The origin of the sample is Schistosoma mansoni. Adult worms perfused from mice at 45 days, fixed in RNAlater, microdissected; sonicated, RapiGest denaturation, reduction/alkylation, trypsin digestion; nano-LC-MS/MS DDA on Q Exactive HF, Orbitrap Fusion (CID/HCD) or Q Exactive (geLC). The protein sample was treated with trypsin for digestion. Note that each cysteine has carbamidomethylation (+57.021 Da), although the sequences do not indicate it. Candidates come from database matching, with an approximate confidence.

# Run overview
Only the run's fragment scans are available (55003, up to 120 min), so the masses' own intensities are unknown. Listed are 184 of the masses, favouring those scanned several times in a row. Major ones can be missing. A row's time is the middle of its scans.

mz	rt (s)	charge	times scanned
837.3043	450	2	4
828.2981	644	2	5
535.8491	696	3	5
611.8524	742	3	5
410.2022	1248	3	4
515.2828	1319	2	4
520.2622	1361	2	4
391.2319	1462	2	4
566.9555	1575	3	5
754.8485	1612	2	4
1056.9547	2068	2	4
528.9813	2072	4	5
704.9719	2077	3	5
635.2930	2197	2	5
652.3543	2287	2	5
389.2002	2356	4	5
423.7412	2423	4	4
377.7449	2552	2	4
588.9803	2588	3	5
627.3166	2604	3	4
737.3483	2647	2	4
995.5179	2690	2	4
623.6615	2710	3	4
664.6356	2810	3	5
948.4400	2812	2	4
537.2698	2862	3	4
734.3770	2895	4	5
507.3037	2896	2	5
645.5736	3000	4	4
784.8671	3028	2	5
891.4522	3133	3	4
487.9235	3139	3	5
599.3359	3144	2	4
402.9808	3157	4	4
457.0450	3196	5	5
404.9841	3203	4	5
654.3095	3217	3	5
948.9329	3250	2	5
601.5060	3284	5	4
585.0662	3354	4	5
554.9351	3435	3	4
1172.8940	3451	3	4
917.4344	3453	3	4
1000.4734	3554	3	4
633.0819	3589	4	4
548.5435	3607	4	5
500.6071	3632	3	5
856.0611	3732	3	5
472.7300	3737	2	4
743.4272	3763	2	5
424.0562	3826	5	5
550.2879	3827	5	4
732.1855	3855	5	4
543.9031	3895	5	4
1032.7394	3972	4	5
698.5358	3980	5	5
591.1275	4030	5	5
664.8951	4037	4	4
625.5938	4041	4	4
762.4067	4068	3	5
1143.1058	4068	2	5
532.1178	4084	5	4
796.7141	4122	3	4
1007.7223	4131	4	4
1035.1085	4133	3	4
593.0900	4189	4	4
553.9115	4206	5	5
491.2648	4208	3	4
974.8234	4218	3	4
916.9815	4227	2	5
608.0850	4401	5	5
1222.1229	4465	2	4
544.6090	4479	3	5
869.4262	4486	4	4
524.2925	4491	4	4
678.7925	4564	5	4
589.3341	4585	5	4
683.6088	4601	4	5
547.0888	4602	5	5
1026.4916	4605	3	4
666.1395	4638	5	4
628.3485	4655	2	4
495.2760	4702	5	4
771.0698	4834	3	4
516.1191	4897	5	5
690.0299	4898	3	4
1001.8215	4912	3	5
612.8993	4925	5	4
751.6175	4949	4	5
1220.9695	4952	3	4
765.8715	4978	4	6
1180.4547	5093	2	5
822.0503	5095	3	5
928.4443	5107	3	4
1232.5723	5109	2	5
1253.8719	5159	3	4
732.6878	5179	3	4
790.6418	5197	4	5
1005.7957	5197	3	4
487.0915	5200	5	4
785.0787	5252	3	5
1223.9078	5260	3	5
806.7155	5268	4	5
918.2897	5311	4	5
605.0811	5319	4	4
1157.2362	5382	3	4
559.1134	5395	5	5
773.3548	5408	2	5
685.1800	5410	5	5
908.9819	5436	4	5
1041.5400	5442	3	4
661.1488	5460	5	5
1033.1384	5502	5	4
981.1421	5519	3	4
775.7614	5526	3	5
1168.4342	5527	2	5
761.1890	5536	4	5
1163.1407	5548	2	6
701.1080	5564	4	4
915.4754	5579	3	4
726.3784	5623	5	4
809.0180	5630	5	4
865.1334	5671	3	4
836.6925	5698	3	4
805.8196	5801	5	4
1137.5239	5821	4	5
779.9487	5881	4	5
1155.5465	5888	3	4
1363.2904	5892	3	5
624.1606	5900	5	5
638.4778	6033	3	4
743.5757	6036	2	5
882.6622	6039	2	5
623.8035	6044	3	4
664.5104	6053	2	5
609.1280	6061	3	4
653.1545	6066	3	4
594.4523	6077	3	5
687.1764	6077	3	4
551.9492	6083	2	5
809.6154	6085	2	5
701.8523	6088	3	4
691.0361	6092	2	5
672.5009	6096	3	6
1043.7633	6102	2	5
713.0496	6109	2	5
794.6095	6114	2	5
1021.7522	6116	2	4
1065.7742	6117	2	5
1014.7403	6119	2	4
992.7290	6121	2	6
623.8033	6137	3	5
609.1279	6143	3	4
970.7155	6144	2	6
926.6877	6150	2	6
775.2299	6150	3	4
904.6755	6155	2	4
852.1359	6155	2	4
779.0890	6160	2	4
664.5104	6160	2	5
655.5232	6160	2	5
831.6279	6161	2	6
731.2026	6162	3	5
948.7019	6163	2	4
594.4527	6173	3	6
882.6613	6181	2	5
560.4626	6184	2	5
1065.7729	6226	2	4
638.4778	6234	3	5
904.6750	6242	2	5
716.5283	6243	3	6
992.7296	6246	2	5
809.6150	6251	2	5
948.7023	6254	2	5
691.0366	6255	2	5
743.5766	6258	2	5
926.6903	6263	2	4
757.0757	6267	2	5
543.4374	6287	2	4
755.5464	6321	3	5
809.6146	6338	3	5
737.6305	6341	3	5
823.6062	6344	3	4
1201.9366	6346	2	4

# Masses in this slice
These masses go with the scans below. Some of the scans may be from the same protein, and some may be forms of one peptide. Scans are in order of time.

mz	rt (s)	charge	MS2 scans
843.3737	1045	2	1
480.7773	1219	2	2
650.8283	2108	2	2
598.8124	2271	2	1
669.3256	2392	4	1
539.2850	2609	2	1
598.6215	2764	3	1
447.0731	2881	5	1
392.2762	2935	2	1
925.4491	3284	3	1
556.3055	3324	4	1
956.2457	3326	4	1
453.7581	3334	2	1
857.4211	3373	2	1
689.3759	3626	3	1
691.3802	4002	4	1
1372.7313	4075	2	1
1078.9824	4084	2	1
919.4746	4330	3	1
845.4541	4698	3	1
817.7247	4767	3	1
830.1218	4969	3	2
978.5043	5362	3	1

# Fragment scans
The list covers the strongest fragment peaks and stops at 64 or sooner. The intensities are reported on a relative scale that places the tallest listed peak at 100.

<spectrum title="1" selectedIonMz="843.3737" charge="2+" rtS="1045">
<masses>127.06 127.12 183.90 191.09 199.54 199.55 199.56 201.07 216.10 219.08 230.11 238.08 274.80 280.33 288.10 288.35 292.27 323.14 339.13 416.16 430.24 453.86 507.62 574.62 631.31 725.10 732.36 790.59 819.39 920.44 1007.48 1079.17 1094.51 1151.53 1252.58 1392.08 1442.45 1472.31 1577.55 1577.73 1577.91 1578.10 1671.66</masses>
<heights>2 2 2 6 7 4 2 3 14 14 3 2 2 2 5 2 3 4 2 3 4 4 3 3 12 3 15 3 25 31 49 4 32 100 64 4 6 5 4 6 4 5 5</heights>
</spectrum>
Marked peaks:
y4: 430.24
y6: 631.31
y7: 732.36
y8: 819.39
y9: 920.44
y10: 1007.48
y11: 1094.51
y12: 1151.53
y13: 1252.58
b2: 219.08
b2-H2O: 201.07
b3-H2O: 288.10
b4-H2O: 416.16
a2: 191.09
internal-SQ: 216.10
internal-QT: 230.11
Candidates:
1. MSSQTGSSTSTSNTGPR: 0.99
Protein: Nesprin-1 (A0A5K4FED1)

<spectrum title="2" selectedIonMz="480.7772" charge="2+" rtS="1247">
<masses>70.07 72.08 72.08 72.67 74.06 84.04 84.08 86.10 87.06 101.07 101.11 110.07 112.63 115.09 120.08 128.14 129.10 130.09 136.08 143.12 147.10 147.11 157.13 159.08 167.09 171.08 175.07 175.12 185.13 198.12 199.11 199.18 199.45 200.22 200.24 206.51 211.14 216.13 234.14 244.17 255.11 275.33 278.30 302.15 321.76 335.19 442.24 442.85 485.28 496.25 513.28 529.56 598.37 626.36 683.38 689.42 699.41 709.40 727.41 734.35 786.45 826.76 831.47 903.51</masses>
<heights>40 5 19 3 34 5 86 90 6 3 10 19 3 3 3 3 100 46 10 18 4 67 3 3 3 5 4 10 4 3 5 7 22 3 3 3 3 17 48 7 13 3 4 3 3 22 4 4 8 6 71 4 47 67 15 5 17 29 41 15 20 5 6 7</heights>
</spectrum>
Marked peaks:
y1: 147.11
y2: 234.14
y3: 335.19
y7: 689.42
b4: 442.24
b5: 513.28
b6: 626.36
b7: 727.41
y1-H2O: 129.10
y1-NH3: 130.09
y2-H2O: 216.13
b2-NH3: 255.11
b5-NH3: 496.25
b7-H2O: 709.40
a5: 485.28
a6: 598.37
a7: 699.41
internal-AI-CO: 157.13
internal-AI: 185.13
imm. V: 72.08
imm. T: 74.06
imm. K-NH3: 84.08
imm. L/I: 86.10
imm. K: 101.11
Candidates:
1. DRVAAITSK: 0.99
Protein: Nesprin-1 (A0A5K4FED1)

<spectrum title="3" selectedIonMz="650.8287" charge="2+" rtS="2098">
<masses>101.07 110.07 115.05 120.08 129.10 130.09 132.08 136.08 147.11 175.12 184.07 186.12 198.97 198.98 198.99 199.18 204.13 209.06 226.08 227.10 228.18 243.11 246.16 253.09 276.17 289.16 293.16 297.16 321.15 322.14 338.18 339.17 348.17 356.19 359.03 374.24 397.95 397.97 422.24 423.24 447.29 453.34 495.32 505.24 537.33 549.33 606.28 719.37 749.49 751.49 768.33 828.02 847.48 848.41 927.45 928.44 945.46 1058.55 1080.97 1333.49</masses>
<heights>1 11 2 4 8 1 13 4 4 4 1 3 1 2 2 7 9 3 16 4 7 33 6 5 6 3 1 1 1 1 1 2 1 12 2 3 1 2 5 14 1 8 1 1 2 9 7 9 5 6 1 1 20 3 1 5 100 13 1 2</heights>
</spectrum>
Marked peaks:
y1: 175.12
y2: 289.16
y4: 505.24
y5: 606.28
y6: 719.37
y7: 848.41
y8: 945.46
y9: 1058.55
b2: 243.11
b3: 356.19
y8-H2O: 927.45
y8-NH3: 928.44
b2-NH3: 226.08
b3-H2O: 338.18
b3-NH3: 339.17
internal-PE: 227.10
imm. Q: 101.07
Candidates:
1. NQLPEITSENR: 0.99
Protein: Nesprin-1 (A0A5K4FED1)

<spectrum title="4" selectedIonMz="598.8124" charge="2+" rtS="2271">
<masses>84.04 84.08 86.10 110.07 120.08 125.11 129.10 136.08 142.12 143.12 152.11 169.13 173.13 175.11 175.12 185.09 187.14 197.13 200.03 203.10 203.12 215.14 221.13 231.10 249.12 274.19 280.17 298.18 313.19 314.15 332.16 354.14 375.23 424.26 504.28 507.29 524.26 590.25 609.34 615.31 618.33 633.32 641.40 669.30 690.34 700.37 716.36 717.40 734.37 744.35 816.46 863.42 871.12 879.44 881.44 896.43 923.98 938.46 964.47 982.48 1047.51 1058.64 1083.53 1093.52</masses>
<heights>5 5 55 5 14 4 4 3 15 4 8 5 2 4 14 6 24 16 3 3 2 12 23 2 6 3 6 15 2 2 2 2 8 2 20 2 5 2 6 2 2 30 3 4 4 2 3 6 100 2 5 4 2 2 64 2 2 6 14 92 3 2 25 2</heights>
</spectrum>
Marked peaks:
y1: 175.12
y2: 274.19
y3: 375.23
y4: 504.28
y5: 633.32
y6: 734.37
y7: 881.44
y8: 982.48
y9: 1083.53
b2: 215.14
y5-H2O: 615.31
y6-H2O: 716.36
y7-H2O: 863.42
y8-H2O: 964.47
b2-H2O: 197.13
b3-H2O: 298.18
a2: 187.14
internal-TT-CO: 175.11
internal-TT-H2O: 185.09
internal-TT: 203.10
internal-TF-CO: 221.13
internal-TE: 231.10
internal-TF: 249.12
imm. E-H2O: 84.04
imm. L/I: 86.10
imm. F: 120.08
Candidates:
1. LTTFTEETVR: 0.99
Protein: Nesprin-1 (A0A5K4FED1)
Apparently also in the isolation window: TDHPFAPITVVSNNRK (3+), giving b3 354.14, y5 618.33, b6 669.30, y6 717.40, b8 879.44

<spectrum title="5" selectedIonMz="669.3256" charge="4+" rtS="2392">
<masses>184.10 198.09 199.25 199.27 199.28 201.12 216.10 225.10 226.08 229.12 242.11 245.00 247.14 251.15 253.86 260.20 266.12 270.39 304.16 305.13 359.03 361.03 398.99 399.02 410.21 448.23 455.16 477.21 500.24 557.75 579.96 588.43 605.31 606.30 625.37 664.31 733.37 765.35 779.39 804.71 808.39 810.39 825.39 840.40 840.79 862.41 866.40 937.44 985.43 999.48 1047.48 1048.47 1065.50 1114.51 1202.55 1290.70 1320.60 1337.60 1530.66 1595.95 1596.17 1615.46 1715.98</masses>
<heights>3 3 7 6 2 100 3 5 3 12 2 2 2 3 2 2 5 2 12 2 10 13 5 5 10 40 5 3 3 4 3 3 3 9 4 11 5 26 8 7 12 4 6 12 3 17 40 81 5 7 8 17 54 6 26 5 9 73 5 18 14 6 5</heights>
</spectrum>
Marked peaks:
y3: 448.23
y5: 664.31
y6: 765.35
y7: 866.40
y8: 937.44
y9: 1065.50
y10: 1202.55
b2: 229.12
b15(3+): 579.96
y9-H2O: 1047.48
y9-NH3: 1048.47
a2: 201.12
internal-HS: 225.10
internal-HL: 251.15
internal-HQ: 266.12
Candidates:
1. DLQNAHSHLTQNLHQATTTDSWR: 0.90
Protein: Nesprin-1 (A0A5K4FED1)

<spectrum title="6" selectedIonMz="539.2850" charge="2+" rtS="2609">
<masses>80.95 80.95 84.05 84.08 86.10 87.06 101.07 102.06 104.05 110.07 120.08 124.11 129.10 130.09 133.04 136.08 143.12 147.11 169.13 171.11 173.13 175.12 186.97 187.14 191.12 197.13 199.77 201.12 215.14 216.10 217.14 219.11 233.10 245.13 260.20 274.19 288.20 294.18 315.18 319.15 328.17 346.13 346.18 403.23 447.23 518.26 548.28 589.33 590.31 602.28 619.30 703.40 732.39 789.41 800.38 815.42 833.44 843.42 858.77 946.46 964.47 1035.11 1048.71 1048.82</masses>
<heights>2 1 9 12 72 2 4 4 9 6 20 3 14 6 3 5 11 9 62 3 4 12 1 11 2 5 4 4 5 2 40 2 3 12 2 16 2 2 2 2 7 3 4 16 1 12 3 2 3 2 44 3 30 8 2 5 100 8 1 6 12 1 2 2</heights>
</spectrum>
Marked peaks:
y1: 175.12
y2: 274.19
y3: 403.23
y4: 518.26
y5: 619.30
y6: 732.39
y7: 833.44
y8: 964.47
b2: 245.13
b3: 346.18
y5-NH3: 602.28
y7-H2O: 815.42
y8-H2O: 946.46
b3-H2O: 328.17
a2: 217.14
internal-TL-CO: 187.14
internal-TL-H2O: 197.13
internal-TL: 215.14
internal-MT: 233.10
internal-TDE: 346.13
imm. E-H2O: 84.05
imm. L/I: 86.10
imm. E: 102.06
imm. M: 104.05
Candidates:
1. LMTLTDEVR: 0.99
Protein: Nesprin-1 (A0A5K4FED1)

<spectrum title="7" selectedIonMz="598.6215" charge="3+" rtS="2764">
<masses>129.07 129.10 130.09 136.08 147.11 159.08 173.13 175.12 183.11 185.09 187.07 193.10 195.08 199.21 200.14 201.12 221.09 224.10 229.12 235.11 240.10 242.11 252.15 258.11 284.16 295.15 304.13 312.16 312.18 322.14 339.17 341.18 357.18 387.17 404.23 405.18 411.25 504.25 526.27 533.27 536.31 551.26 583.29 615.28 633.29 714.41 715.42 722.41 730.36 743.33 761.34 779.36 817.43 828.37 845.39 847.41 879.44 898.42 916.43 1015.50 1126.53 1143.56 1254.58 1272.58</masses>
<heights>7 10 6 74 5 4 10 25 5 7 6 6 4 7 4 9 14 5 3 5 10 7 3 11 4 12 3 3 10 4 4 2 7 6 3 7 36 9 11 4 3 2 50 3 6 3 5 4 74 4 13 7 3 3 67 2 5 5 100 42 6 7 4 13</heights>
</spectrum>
Marked peaks:
y1: 175.12
y2: 312.18
y3: 411.25
y4: 526.27
y5: 583.29
y6: 730.36
y7: 845.39
y8: 916.43
y9: 1015.50
y10: 1143.56
b2: 221.09
b3: 322.14
b7: 779.36
y2-NH3: 295.15
y7-NH3: 828.37
y8-H2O: 898.42
y10-NH3: 1126.53
y11-H2O: 1254.58
b3-H2O: 304.13
b4-H2O: 405.18
b5-H2O: 504.25
b6-H2O: 633.29
b7-H2O: 761.34
a2: 193.10
internal-GT: 159.08
internal-TV-CO: 173.13
internal-TV-H2O: 183.11
internal-AD: 187.07
internal-TV: 201.12
internal-VE: 229.12
internal-EQ-H2O: 240.10
internal-EQ: 258.11
internal-VEQ-H2O: 339.17
internal-VEQ: 357.18
imm. Y: 136.08
Candidates:
1. YGTTVEQVADFGDVHR: 0.99
Protein: Nesprin-1 (A0A5K4FED1)

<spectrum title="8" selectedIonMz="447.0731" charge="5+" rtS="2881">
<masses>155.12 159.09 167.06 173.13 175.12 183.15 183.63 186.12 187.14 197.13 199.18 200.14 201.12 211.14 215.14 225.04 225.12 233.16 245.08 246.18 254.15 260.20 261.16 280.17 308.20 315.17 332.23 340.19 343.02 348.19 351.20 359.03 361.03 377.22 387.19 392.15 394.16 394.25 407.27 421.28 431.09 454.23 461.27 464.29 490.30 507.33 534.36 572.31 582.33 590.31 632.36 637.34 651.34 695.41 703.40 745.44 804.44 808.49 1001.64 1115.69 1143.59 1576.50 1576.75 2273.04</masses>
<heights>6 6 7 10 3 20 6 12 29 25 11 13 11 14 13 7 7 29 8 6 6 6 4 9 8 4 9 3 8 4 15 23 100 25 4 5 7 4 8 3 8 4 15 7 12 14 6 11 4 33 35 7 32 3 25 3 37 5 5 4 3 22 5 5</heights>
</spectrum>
Marked peaks:
y3: 332.23
y4: 461.27
y5: 590.31
y6: 703.40
y7: 804.44
b2: 200.14
b4: 394.25
b5: 507.33
y5-H2O: 572.31
y10-NH3: 1143.59
b3-NH3: 280.17
b4-NH3: 377.22
b5-NH3: 490.30
internal-PPI: 308.20
internal-EGK: 315.17
internal-PLE: 340.19
internal-PPII: 421.28
internal-PLEN: 454.23
internal-PPIII: 534.36
Candidates:
1. AKPPIIIKPLENITIEEGKK: 0.90
Protein: Nesprin-1 (A0A5K4FED1)

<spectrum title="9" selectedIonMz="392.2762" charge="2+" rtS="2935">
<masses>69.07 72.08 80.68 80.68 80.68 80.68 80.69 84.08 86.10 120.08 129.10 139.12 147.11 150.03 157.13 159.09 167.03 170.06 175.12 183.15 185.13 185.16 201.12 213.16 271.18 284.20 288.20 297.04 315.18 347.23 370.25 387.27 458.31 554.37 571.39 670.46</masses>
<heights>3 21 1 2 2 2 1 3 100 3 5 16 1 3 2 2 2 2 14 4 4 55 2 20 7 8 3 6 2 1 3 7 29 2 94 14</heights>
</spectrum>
Marked peaks:
y1: 175.12
y2: 288.20
y3: 387.27
y4: 458.31
y5: 571.39
y6: 670.46
b2: 213.16
y2-NH3: 271.18
y3-NH3: 370.25
y5-NH3: 554.37
a2: 185.16
internal-LA-CO: 157.13
internal-LA: 185.13
internal-VLA: 284.20
imm. V: 72.08
imm. L/I: 86.10
Candidates:
1. IVLAVLR: 0.99
Protein: Nesprin-1 (A0A5K4FED1)

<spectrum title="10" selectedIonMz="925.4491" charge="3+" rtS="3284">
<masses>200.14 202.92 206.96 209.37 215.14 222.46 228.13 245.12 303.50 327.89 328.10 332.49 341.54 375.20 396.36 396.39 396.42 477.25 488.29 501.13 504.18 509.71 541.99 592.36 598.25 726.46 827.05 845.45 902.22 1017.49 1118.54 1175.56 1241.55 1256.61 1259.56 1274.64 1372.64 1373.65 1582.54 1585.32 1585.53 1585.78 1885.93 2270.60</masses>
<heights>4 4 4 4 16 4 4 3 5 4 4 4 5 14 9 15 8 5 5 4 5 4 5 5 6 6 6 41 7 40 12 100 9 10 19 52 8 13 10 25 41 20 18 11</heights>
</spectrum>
Marked peaks:
y3: 375.20
y4: 488.29
y7: 845.45
y9: 1017.49
y10: 1118.54
y11: 1175.56
y12: 1274.64
y17: 1885.93
b2: 215.14
b11: 1259.56
b12: 1372.64
y12-H2O: 1256.61
b11-H2O: 1241.55
internal-QV-CO: 200.14
internal-QV: 228.13
b12 13C: 1373.65
Candidates:
1. ITTSSDFHPSWIQVGTGDTQQIAER: 0.90
Protein: Nesprin-1 (A0A5K4FED1)

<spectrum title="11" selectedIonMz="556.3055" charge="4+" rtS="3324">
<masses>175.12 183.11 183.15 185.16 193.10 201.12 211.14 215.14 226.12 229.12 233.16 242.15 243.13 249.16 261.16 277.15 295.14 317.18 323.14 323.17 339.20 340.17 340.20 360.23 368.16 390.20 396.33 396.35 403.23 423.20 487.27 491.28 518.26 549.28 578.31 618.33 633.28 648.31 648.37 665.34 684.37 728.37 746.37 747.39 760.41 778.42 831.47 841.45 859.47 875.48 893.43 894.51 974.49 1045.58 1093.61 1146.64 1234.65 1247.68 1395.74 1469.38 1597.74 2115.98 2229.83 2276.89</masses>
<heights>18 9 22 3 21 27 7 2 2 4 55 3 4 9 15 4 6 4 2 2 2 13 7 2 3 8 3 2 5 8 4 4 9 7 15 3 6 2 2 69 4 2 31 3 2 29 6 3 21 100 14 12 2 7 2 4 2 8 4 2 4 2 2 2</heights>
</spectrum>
Marked peaks:
y1: 175.12
y3: 360.23
y4: 491.28
y5: 578.31
y6: 665.34
y7: 778.42
y8: 875.48
y10: 1045.58
y11: 1146.64
y12: 1247.68
b2: 261.16
b3: 390.20
b11: 1234.65
y6-NH3: 648.31
y7-H2O: 760.41
a2: 233.16
internal-LS-H2O: 183.11
internal-LP-CO: 183.15
internal-LS: 201.12
internal-LP: 211.14
internal-IE-CO: 215.14
internal-EV: 229.12
internal-IE: 243.13
internal-PNK: 340.20
internal-PNKF: 487.27
Candidates:
1. FIEVPNKFTTGLPLSSMGKR: 0.99
Protein: Nesprin-1 (A0A5K4FED1)

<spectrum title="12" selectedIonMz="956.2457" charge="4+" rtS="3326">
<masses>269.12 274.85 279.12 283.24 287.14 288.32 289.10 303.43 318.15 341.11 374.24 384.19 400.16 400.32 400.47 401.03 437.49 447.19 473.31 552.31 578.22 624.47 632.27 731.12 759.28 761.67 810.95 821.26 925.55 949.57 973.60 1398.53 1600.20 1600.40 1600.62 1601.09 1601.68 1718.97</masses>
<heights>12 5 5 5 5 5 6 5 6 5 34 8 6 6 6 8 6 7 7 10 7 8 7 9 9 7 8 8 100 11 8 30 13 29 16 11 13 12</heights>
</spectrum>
Marked peaks:
y3: 374.24
y4: 473.31
y8: 925.55
b3: 287.14
b4: 384.19
b3-H2O: 269.12
internal-PYG: 318.15
internal-PYGE: 447.19
internal-PLQNV: 552.31
Candidates:
1. ATNPYGECSTTCQVDIKPARPPVIIQPLQNVNLK: 0.60
Protein: Nesprin-1 (A0A5K4FED1), if the peptide is right

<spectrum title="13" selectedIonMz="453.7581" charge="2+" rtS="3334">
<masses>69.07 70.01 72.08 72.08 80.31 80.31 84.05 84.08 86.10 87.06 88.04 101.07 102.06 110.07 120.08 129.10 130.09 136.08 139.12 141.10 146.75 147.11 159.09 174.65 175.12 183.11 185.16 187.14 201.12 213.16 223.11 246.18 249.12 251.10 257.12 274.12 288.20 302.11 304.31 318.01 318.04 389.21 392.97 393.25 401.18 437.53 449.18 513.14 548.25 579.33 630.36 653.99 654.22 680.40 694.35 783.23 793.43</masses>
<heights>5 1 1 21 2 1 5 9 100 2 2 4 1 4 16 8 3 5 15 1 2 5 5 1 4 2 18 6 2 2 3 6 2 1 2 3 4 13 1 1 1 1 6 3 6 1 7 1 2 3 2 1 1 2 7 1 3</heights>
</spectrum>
Marked peaks:
y1: 147.11
y2: 246.18
y3: 393.25
y4: 579.33
y5: 694.35
y6: 793.43
b2: 213.16
y1-H2O: 129.10
y1-NH3: 130.09
a2: 185.16
internal-DW-CO: 274.12
internal-DW: 302.11
internal-VDW: 401.18
internal-DWF: 449.18
internal-VDWF: 548.25
imm. V: 72.08
imm. K-NH3: 84.08
imm. L/I: 86.10
imm. D: 88.04
imm. F: 120.08
imm. W: 159.09
Candidates:
1. IVDWFVK: 0.99
Protein: Nesprin-1 (A0A5K4FED1)

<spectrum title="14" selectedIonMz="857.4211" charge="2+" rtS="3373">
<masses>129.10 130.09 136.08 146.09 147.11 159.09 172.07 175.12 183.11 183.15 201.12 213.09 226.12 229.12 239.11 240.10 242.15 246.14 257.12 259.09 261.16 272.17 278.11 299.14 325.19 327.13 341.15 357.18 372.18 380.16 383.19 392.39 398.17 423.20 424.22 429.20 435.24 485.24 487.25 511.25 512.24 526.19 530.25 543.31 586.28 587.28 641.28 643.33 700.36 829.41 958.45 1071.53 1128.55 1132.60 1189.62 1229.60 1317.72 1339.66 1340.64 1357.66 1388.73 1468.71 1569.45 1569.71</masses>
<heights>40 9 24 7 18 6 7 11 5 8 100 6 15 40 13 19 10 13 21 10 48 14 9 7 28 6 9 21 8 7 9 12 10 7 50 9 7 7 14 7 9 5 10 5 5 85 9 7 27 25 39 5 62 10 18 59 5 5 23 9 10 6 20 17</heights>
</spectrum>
Marked peaks:
y1: 147.11
y2: 261.16
y3: 424.22
y4: 587.28
y5: 700.36
y6: 829.41
y7: 958.45
y8: 1071.53
y9: 1128.55
y10: 1229.60
y11: 1357.66
b2: 229.12
b3: 357.18
b4: 485.24
b5: 586.28
y1-H2O: 129.10
y1-NH3: 130.09
y11-H2O: 1339.66
y11-NH3: 1340.64
y12-NH3: 1468.71
a2: 201.12
internal-LQ: 242.15
internal-QQ: 257.12
internal-EE: 259.09
internal-YN: 278.11
internal-YY-CO: 299.14
internal-YY: 327.13
internal-LEE: 372.18
internal-GLEE: 429.20
imm. Y: 136.08
Candidates:
1. DLQQTGLEEIYYNK: 0.99
Protein: Nesprin-1 (A0A5K4FED1)

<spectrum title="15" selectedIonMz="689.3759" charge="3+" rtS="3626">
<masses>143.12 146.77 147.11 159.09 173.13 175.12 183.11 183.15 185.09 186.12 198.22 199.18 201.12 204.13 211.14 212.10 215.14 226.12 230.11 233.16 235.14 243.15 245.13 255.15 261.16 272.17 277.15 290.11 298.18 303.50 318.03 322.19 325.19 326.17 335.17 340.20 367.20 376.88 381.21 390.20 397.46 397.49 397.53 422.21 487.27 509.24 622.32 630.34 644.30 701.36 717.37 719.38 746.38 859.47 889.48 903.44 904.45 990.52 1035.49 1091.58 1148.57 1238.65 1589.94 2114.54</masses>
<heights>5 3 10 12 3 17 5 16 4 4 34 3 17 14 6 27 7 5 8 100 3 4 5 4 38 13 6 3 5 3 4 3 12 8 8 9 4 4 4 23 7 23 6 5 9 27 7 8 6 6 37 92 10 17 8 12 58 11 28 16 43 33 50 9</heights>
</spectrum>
Relative to scan 11, the neutral mass is about 156.09 Da lighter. Recurring here: scan 11's b2 and b3. Moved by the same mass: scan 11's y6 to 509.24 (y5 here), y7 to 622.32 (y6 here), y8 to 719.38 (y7 here), y10 to 889.48 (y9 here), y12 to 1091.58 (y11 here).
Marked peaks:
y1: 147.11
y2: 204.13
y3: 335.17
y4: 422.21
y5: 509.24
y6: 622.32
y7: 719.38
y9: 889.48
y10: 990.52
y11: 1091.58
y12: 1238.65
b2: 261.16
b3: 390.20
y2-H2O: 186.12
y7-H2O: 701.36
b2-H2O: 243.15
a2: 233.16
internal-LS-CO: 173.13
internal-LS-H2O: 183.11
internal-LP-CO: 183.15
internal-LS: 201.12
internal-LP: 211.14
internal-PN: 212.10
internal-PLS: 298.18
internal-EVP: 326.17
internal-PNK: 340.20
internal-PNKF: 487.27
Candidates:
1. FIEVPNKFTTGLPLSSMGK: 0.90
Protein: Nesprin-1 (A0A5K4FED1)

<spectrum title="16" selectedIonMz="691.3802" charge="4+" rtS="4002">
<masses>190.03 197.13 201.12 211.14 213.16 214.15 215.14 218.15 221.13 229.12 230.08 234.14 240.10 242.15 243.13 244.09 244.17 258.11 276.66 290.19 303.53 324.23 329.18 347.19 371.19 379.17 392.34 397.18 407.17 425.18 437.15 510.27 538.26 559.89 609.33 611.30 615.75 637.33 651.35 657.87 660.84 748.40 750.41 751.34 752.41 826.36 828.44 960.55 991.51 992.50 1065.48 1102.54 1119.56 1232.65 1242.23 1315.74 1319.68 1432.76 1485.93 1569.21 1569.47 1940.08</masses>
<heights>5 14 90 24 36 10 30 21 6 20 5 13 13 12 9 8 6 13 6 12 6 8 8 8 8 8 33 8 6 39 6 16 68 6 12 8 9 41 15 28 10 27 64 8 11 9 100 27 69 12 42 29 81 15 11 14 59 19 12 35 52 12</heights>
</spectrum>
Marked peaks:
y2: 218.15
y3: 347.19
y7: 828.44
y8: 991.51
y9: 1119.56
y10: 1232.65
y11: 1319.68
y12: 1432.76
b2: 213.16
b6: 637.33
b7: 750.41
b9: 960.55
y2-NH3: 201.12
y3-H2O: 329.18
y9-NH3: 1102.54
a6: 609.33
internal-IP: 211.14
internal-QL-CO: 214.15
internal-LE-CO: 215.14
internal-EQ-H2O: 240.10
internal-QL: 242.15
internal-LE: 243.13
internal-EQ: 258.11
internal-IPI: 324.23
internal-LEQ: 371.19
internal-ADTH: 425.18
internal-PRPME: 611.30
Candidates:
1. VLADTHIPILEQLSIQYPRPMEAK: 0.99
Protein: Nesprin-1 (A0A5K4FED1)

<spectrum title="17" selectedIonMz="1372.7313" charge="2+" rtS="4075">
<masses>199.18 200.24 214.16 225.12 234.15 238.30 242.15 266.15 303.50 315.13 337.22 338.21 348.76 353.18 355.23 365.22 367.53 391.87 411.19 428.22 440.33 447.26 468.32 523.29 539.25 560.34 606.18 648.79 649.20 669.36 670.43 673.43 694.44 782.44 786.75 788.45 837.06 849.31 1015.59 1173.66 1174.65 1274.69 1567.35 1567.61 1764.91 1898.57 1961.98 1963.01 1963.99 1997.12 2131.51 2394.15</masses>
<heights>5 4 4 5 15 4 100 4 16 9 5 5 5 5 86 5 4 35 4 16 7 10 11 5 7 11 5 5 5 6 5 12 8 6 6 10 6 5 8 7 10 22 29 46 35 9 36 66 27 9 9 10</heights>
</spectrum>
Marked peaks:
y2: 234.15
y4: 447.26
y5: 560.34
y6: 673.43
y7: 788.45
y9: 1015.59
y11: 1173.66
y12: 1274.69
y16: 1764.91
y18: 1963.01
b2: 242.15
b3: 355.23
b4: 468.32
b7: 782.44
b2-NH3: 225.12
b3-H2O: 337.22
b3-NH3: 338.21
a2: 214.16
a4: 440.33
internal-QGE: 315.13
internal-IQGE: 428.22
Candidates:
1. LQLIQGEPTPTEYTGTNIDLLNVSK: 0.90
Protein: Nesprin-1 (A0A5K4FED1)

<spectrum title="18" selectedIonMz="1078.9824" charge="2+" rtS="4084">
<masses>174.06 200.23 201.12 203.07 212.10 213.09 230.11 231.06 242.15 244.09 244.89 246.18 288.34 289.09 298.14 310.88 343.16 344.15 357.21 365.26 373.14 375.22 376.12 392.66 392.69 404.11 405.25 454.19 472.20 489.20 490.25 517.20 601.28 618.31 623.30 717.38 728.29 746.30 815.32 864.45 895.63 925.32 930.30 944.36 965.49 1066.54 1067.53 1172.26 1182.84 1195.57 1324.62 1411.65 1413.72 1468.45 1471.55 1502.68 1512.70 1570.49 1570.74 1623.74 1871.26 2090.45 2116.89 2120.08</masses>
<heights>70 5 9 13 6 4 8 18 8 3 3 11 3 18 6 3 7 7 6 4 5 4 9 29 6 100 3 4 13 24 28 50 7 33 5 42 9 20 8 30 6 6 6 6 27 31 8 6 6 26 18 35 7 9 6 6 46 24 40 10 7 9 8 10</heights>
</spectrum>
Marked peaks:
y2: 246.18
y3: 375.22
y4: 490.25
y5: 618.31
y6: 717.38
y7: 864.45
y8: 965.49
y9: 1066.54
y10: 1195.57
y11: 1324.62
y12: 1411.65
y13: 1512.70
b1: 174.06
b2: 289.09
b3: 404.11
b4: 517.20
b6: 746.30
y3-H2O: 357.21
y5-NH3: 601.28
y14-NH3: 1623.74
b6-H2O: 728.29
b7-H2O: 815.32
b8-H2O: 944.36
a3: 376.12
a4: 489.20
internal-DD-CO: 203.07
internal-QT-H2O: 212.10
internal-QT: 230.11
internal-DD: 231.06
internal-LQ: 242.15
internal-QD: 244.09
internal-VQD: 343.16
internal-DDL: 344.15
internal-QDE: 373.14
internal-DDLQ: 472.20
Candidates:
1. [Acetyl]-MDDLQTSEETTFVQDEVK: 0.99
Protein: T-complex-associated-testis-expressed 1-related (G4VSR3)

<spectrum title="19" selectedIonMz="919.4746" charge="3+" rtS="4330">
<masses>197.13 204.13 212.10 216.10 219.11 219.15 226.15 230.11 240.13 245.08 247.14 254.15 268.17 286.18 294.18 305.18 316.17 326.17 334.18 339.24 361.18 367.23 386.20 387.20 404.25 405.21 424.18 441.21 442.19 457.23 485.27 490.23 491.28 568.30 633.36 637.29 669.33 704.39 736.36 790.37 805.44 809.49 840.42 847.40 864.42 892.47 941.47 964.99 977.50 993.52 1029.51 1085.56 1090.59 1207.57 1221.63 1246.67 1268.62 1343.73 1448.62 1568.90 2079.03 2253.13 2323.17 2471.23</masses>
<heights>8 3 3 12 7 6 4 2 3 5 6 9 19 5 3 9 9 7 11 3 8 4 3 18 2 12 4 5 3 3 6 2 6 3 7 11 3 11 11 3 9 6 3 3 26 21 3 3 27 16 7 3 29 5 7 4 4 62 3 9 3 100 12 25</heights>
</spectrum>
Marked peaks:
y2: 204.13
y3: 305.18
y4: 404.25
y5: 491.28
y7: 633.36
y8: 704.39
y9: 805.44
y10: 892.47
y11: 993.52
y13: 1221.63
b2: 216.10
b4: 386.20
b5: 485.27
Candidates:
1. SQLGVTTQSYLDELDLTSTAAASVTGK: 0.90
Protein: Nesprin-1 (A0A5K4FED1)

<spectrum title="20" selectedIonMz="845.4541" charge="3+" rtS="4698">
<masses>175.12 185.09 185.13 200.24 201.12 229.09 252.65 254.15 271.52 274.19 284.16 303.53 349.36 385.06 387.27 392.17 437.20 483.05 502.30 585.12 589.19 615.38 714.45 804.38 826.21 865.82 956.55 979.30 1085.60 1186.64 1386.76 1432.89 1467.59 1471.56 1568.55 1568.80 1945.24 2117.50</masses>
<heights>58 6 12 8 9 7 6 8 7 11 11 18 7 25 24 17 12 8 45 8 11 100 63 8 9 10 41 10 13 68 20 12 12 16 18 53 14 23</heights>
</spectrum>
Marked peaks:
y1: 175.12
y2: 274.19
y3: 387.27
y4: 502.30
y5: 615.38
y6: 714.45
y8: 956.55
y9: 1085.60
y10: 1186.64
y12: 1386.76
b2: 185.13
b3-H2O: 254.15
internal-VT: 201.12
internal-NN: 229.09
Candidates:
1. IASFSTLNNVTSLTENQVLDIVR: 0.99
Protein: DUF1741 domain-containing protein (A0A5K4FAC4)

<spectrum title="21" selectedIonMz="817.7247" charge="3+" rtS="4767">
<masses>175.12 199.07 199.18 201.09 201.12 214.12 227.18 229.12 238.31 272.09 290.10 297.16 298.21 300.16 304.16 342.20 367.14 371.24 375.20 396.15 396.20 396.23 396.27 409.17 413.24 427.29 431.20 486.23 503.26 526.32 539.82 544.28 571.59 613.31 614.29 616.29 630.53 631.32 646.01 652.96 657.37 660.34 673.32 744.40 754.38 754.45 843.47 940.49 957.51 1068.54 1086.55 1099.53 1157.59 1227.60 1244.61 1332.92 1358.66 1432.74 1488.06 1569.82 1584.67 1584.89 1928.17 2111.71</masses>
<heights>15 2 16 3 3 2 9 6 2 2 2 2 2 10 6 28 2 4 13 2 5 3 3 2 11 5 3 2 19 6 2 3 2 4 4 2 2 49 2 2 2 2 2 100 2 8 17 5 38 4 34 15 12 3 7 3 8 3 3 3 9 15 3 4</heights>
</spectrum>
Marked peaks:
y1: 175.12
y2: 304.16
y3: 375.20
y4: 503.26
y5: 631.32
y6: 744.40
y7: 843.47
y8: 957.51
y9: 1086.55
y10: 1157.59
y11: 1244.61
y12: 1358.66
b2: 227.18
b3: 342.20
b5: 526.32
b6: 657.37
y4-NH3: 486.23
y5-H2O: 613.31
y5-NH3: 614.29
y8-NH3: 940.49
y9-H2O: 1068.54
y11-NH3: 1227.60
a2: 199.18
internal-AE: 201.09
internal-LD-CO: 201.12
internal-NV: 214.12
internal-LD: 229.12
internal-DLA: 300.16
internal-LDLA: 413.24
internal-DLAM: 431.20
Candidates:
1. LLDLAMECFNSAENVIQQAER: 0.98
Protein: Nesprin-1 (A0A5K4FED1)

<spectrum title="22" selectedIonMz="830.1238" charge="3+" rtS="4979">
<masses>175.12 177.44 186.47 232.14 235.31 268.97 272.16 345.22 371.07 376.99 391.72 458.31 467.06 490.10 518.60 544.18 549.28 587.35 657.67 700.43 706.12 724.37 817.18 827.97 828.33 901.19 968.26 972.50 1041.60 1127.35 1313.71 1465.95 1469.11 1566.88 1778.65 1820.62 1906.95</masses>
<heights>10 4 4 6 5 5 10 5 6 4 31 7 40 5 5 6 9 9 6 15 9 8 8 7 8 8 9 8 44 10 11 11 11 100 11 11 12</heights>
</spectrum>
Marked peaks:
y1: 175.12
y2: 232.14
y3: 345.22
y4: 458.31
y5: 587.35
y6: 700.43
y9: 1041.60
y12: 1313.71
b3: 272.16
internal-PSHNL: 549.28
Candidates:
1. TGLLEPSHNLLNSANNLLELLGR: 0.90
Protein: Nesprin-1 (A0A5K4FED1)

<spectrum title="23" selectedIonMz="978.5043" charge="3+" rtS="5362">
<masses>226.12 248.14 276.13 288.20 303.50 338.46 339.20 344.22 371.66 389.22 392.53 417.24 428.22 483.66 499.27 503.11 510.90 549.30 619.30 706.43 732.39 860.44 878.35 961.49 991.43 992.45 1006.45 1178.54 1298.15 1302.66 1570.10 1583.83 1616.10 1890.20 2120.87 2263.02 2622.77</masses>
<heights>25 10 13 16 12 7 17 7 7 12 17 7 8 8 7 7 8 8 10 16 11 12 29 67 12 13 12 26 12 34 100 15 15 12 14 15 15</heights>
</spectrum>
Marked peaks:
y2: 288.20
y3: 417.24
y5: 619.30
y6: 732.39
y7: 860.44
y8: 961.49
y11: 1302.66
b2: 276.13
b3: 389.22
b4-H2O: 499.27
a2: 248.14
internal-IQP: 339.20
Candidates:
1. QFIQPIVNEFQSSINNLTQLSDEIR: 0.90
Protein: Nesprin-1 (A0A5K4FED1)

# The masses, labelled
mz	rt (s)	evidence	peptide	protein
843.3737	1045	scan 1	MSSQTGSSTSTSNTGPR	Nesprin-1 (A0A5K4FED1)
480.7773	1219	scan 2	DRVAAITSK	Nesprin-1 (A0A5K4FED1)
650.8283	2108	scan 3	NQLPEITSENR	Nesprin-1 (A0A5K4FED1)
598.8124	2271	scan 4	LTTFTEETVR	Nesprin-1 (A0A5K4FED1)
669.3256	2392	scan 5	DLQNAHSHLTQNLHQATTTDSWR	Nesprin-1 (A0A5K4FED1)
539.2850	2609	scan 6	LMTLTDEVR	Nesprin-1 (A0A5K4FED1)
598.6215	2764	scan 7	YGTTVEQVADFGDVHR	Nesprin-1 (A0A5K4FED1)
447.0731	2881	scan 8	AKPPIIIKPLENITIEEGKK	Nesprin-1 (A0A5K4FED1)
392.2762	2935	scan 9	IVLAVLR	Nesprin-1 (A0A5K4FED1)
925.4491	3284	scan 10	ITTSSDFHPSWIQVGTGDTQQIAER	Nesprin-1 (A0A5K4FED1)
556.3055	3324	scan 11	FIEVPNKFTTGLPLSSMGKR	Nesprin-1 (A0A5K4FED1)
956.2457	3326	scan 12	ATNPYGECSTTCQVDIKPARPPVIIQPLQNVNLK (uncertain)	Nesprin-1 (A0A5K4FED1), if the peptide is right
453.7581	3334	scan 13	IVDWFVK	Nesprin-1 (A0A5K4FED1)
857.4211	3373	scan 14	DLQQTGLEEIYYNK	Nesprin-1 (A0A5K4FED1)
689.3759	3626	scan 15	FIEVPNKFTTGLPLSSMGK	Nesprin-1 (A0A5K4FED1)
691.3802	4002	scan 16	VLADTHIPILEQLSIQYPRPMEAK	Nesprin-1 (A0A5K4FED1)
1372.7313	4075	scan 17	LQLIQGEPTPTEYTGTNIDLLNVSK	Nesprin-1 (A0A5K4FED1)
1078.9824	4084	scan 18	[Acetyl]-MDDLQTSEETTFVQDEVK	T-complex-associated-testis-expressed 1-related (G4VSR3)
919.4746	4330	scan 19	SQLGVTTQSYLDELDLTSTAAASVTGK	Nesprin-1 (A0A5K4FED1)
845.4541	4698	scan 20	IASFSTLNNVTSLTENQVLDIVR	DUF1741 domain-containing protein (A0A5K4FAC4)
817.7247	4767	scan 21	LLDLAMECFNSAENVIQQAER	Nesprin-1 (A0A5K4FED1)
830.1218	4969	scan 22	TGLLEPSHNLLNSANNLLELLGR	Nesprin-1 (A0A5K4FED1)
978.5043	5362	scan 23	QFIQPIVNEFQSSINNLTQLSDEIR	Nesprin-1 (A0A5K4FED1)

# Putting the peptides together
- Scans 1, 2, 3, 4, 5, 6, 7, 8, 9, 10, 11, 13, 14, 15, 16, 17, 19, 21, 22 and 23: 20 peptides of Nesprin-1 (A0A5K4FED1). These scans cover residues 35-41, 135-155, 185-224, 232-240, 275-281, 306-337, 445-458, 491-517, 573-588, 675-699, 858-877, 980-1004, 1013-1022, 1056-1066, 1085-1133 and 1166-1185 of its 5676 residues. Scan 12 may belong here too.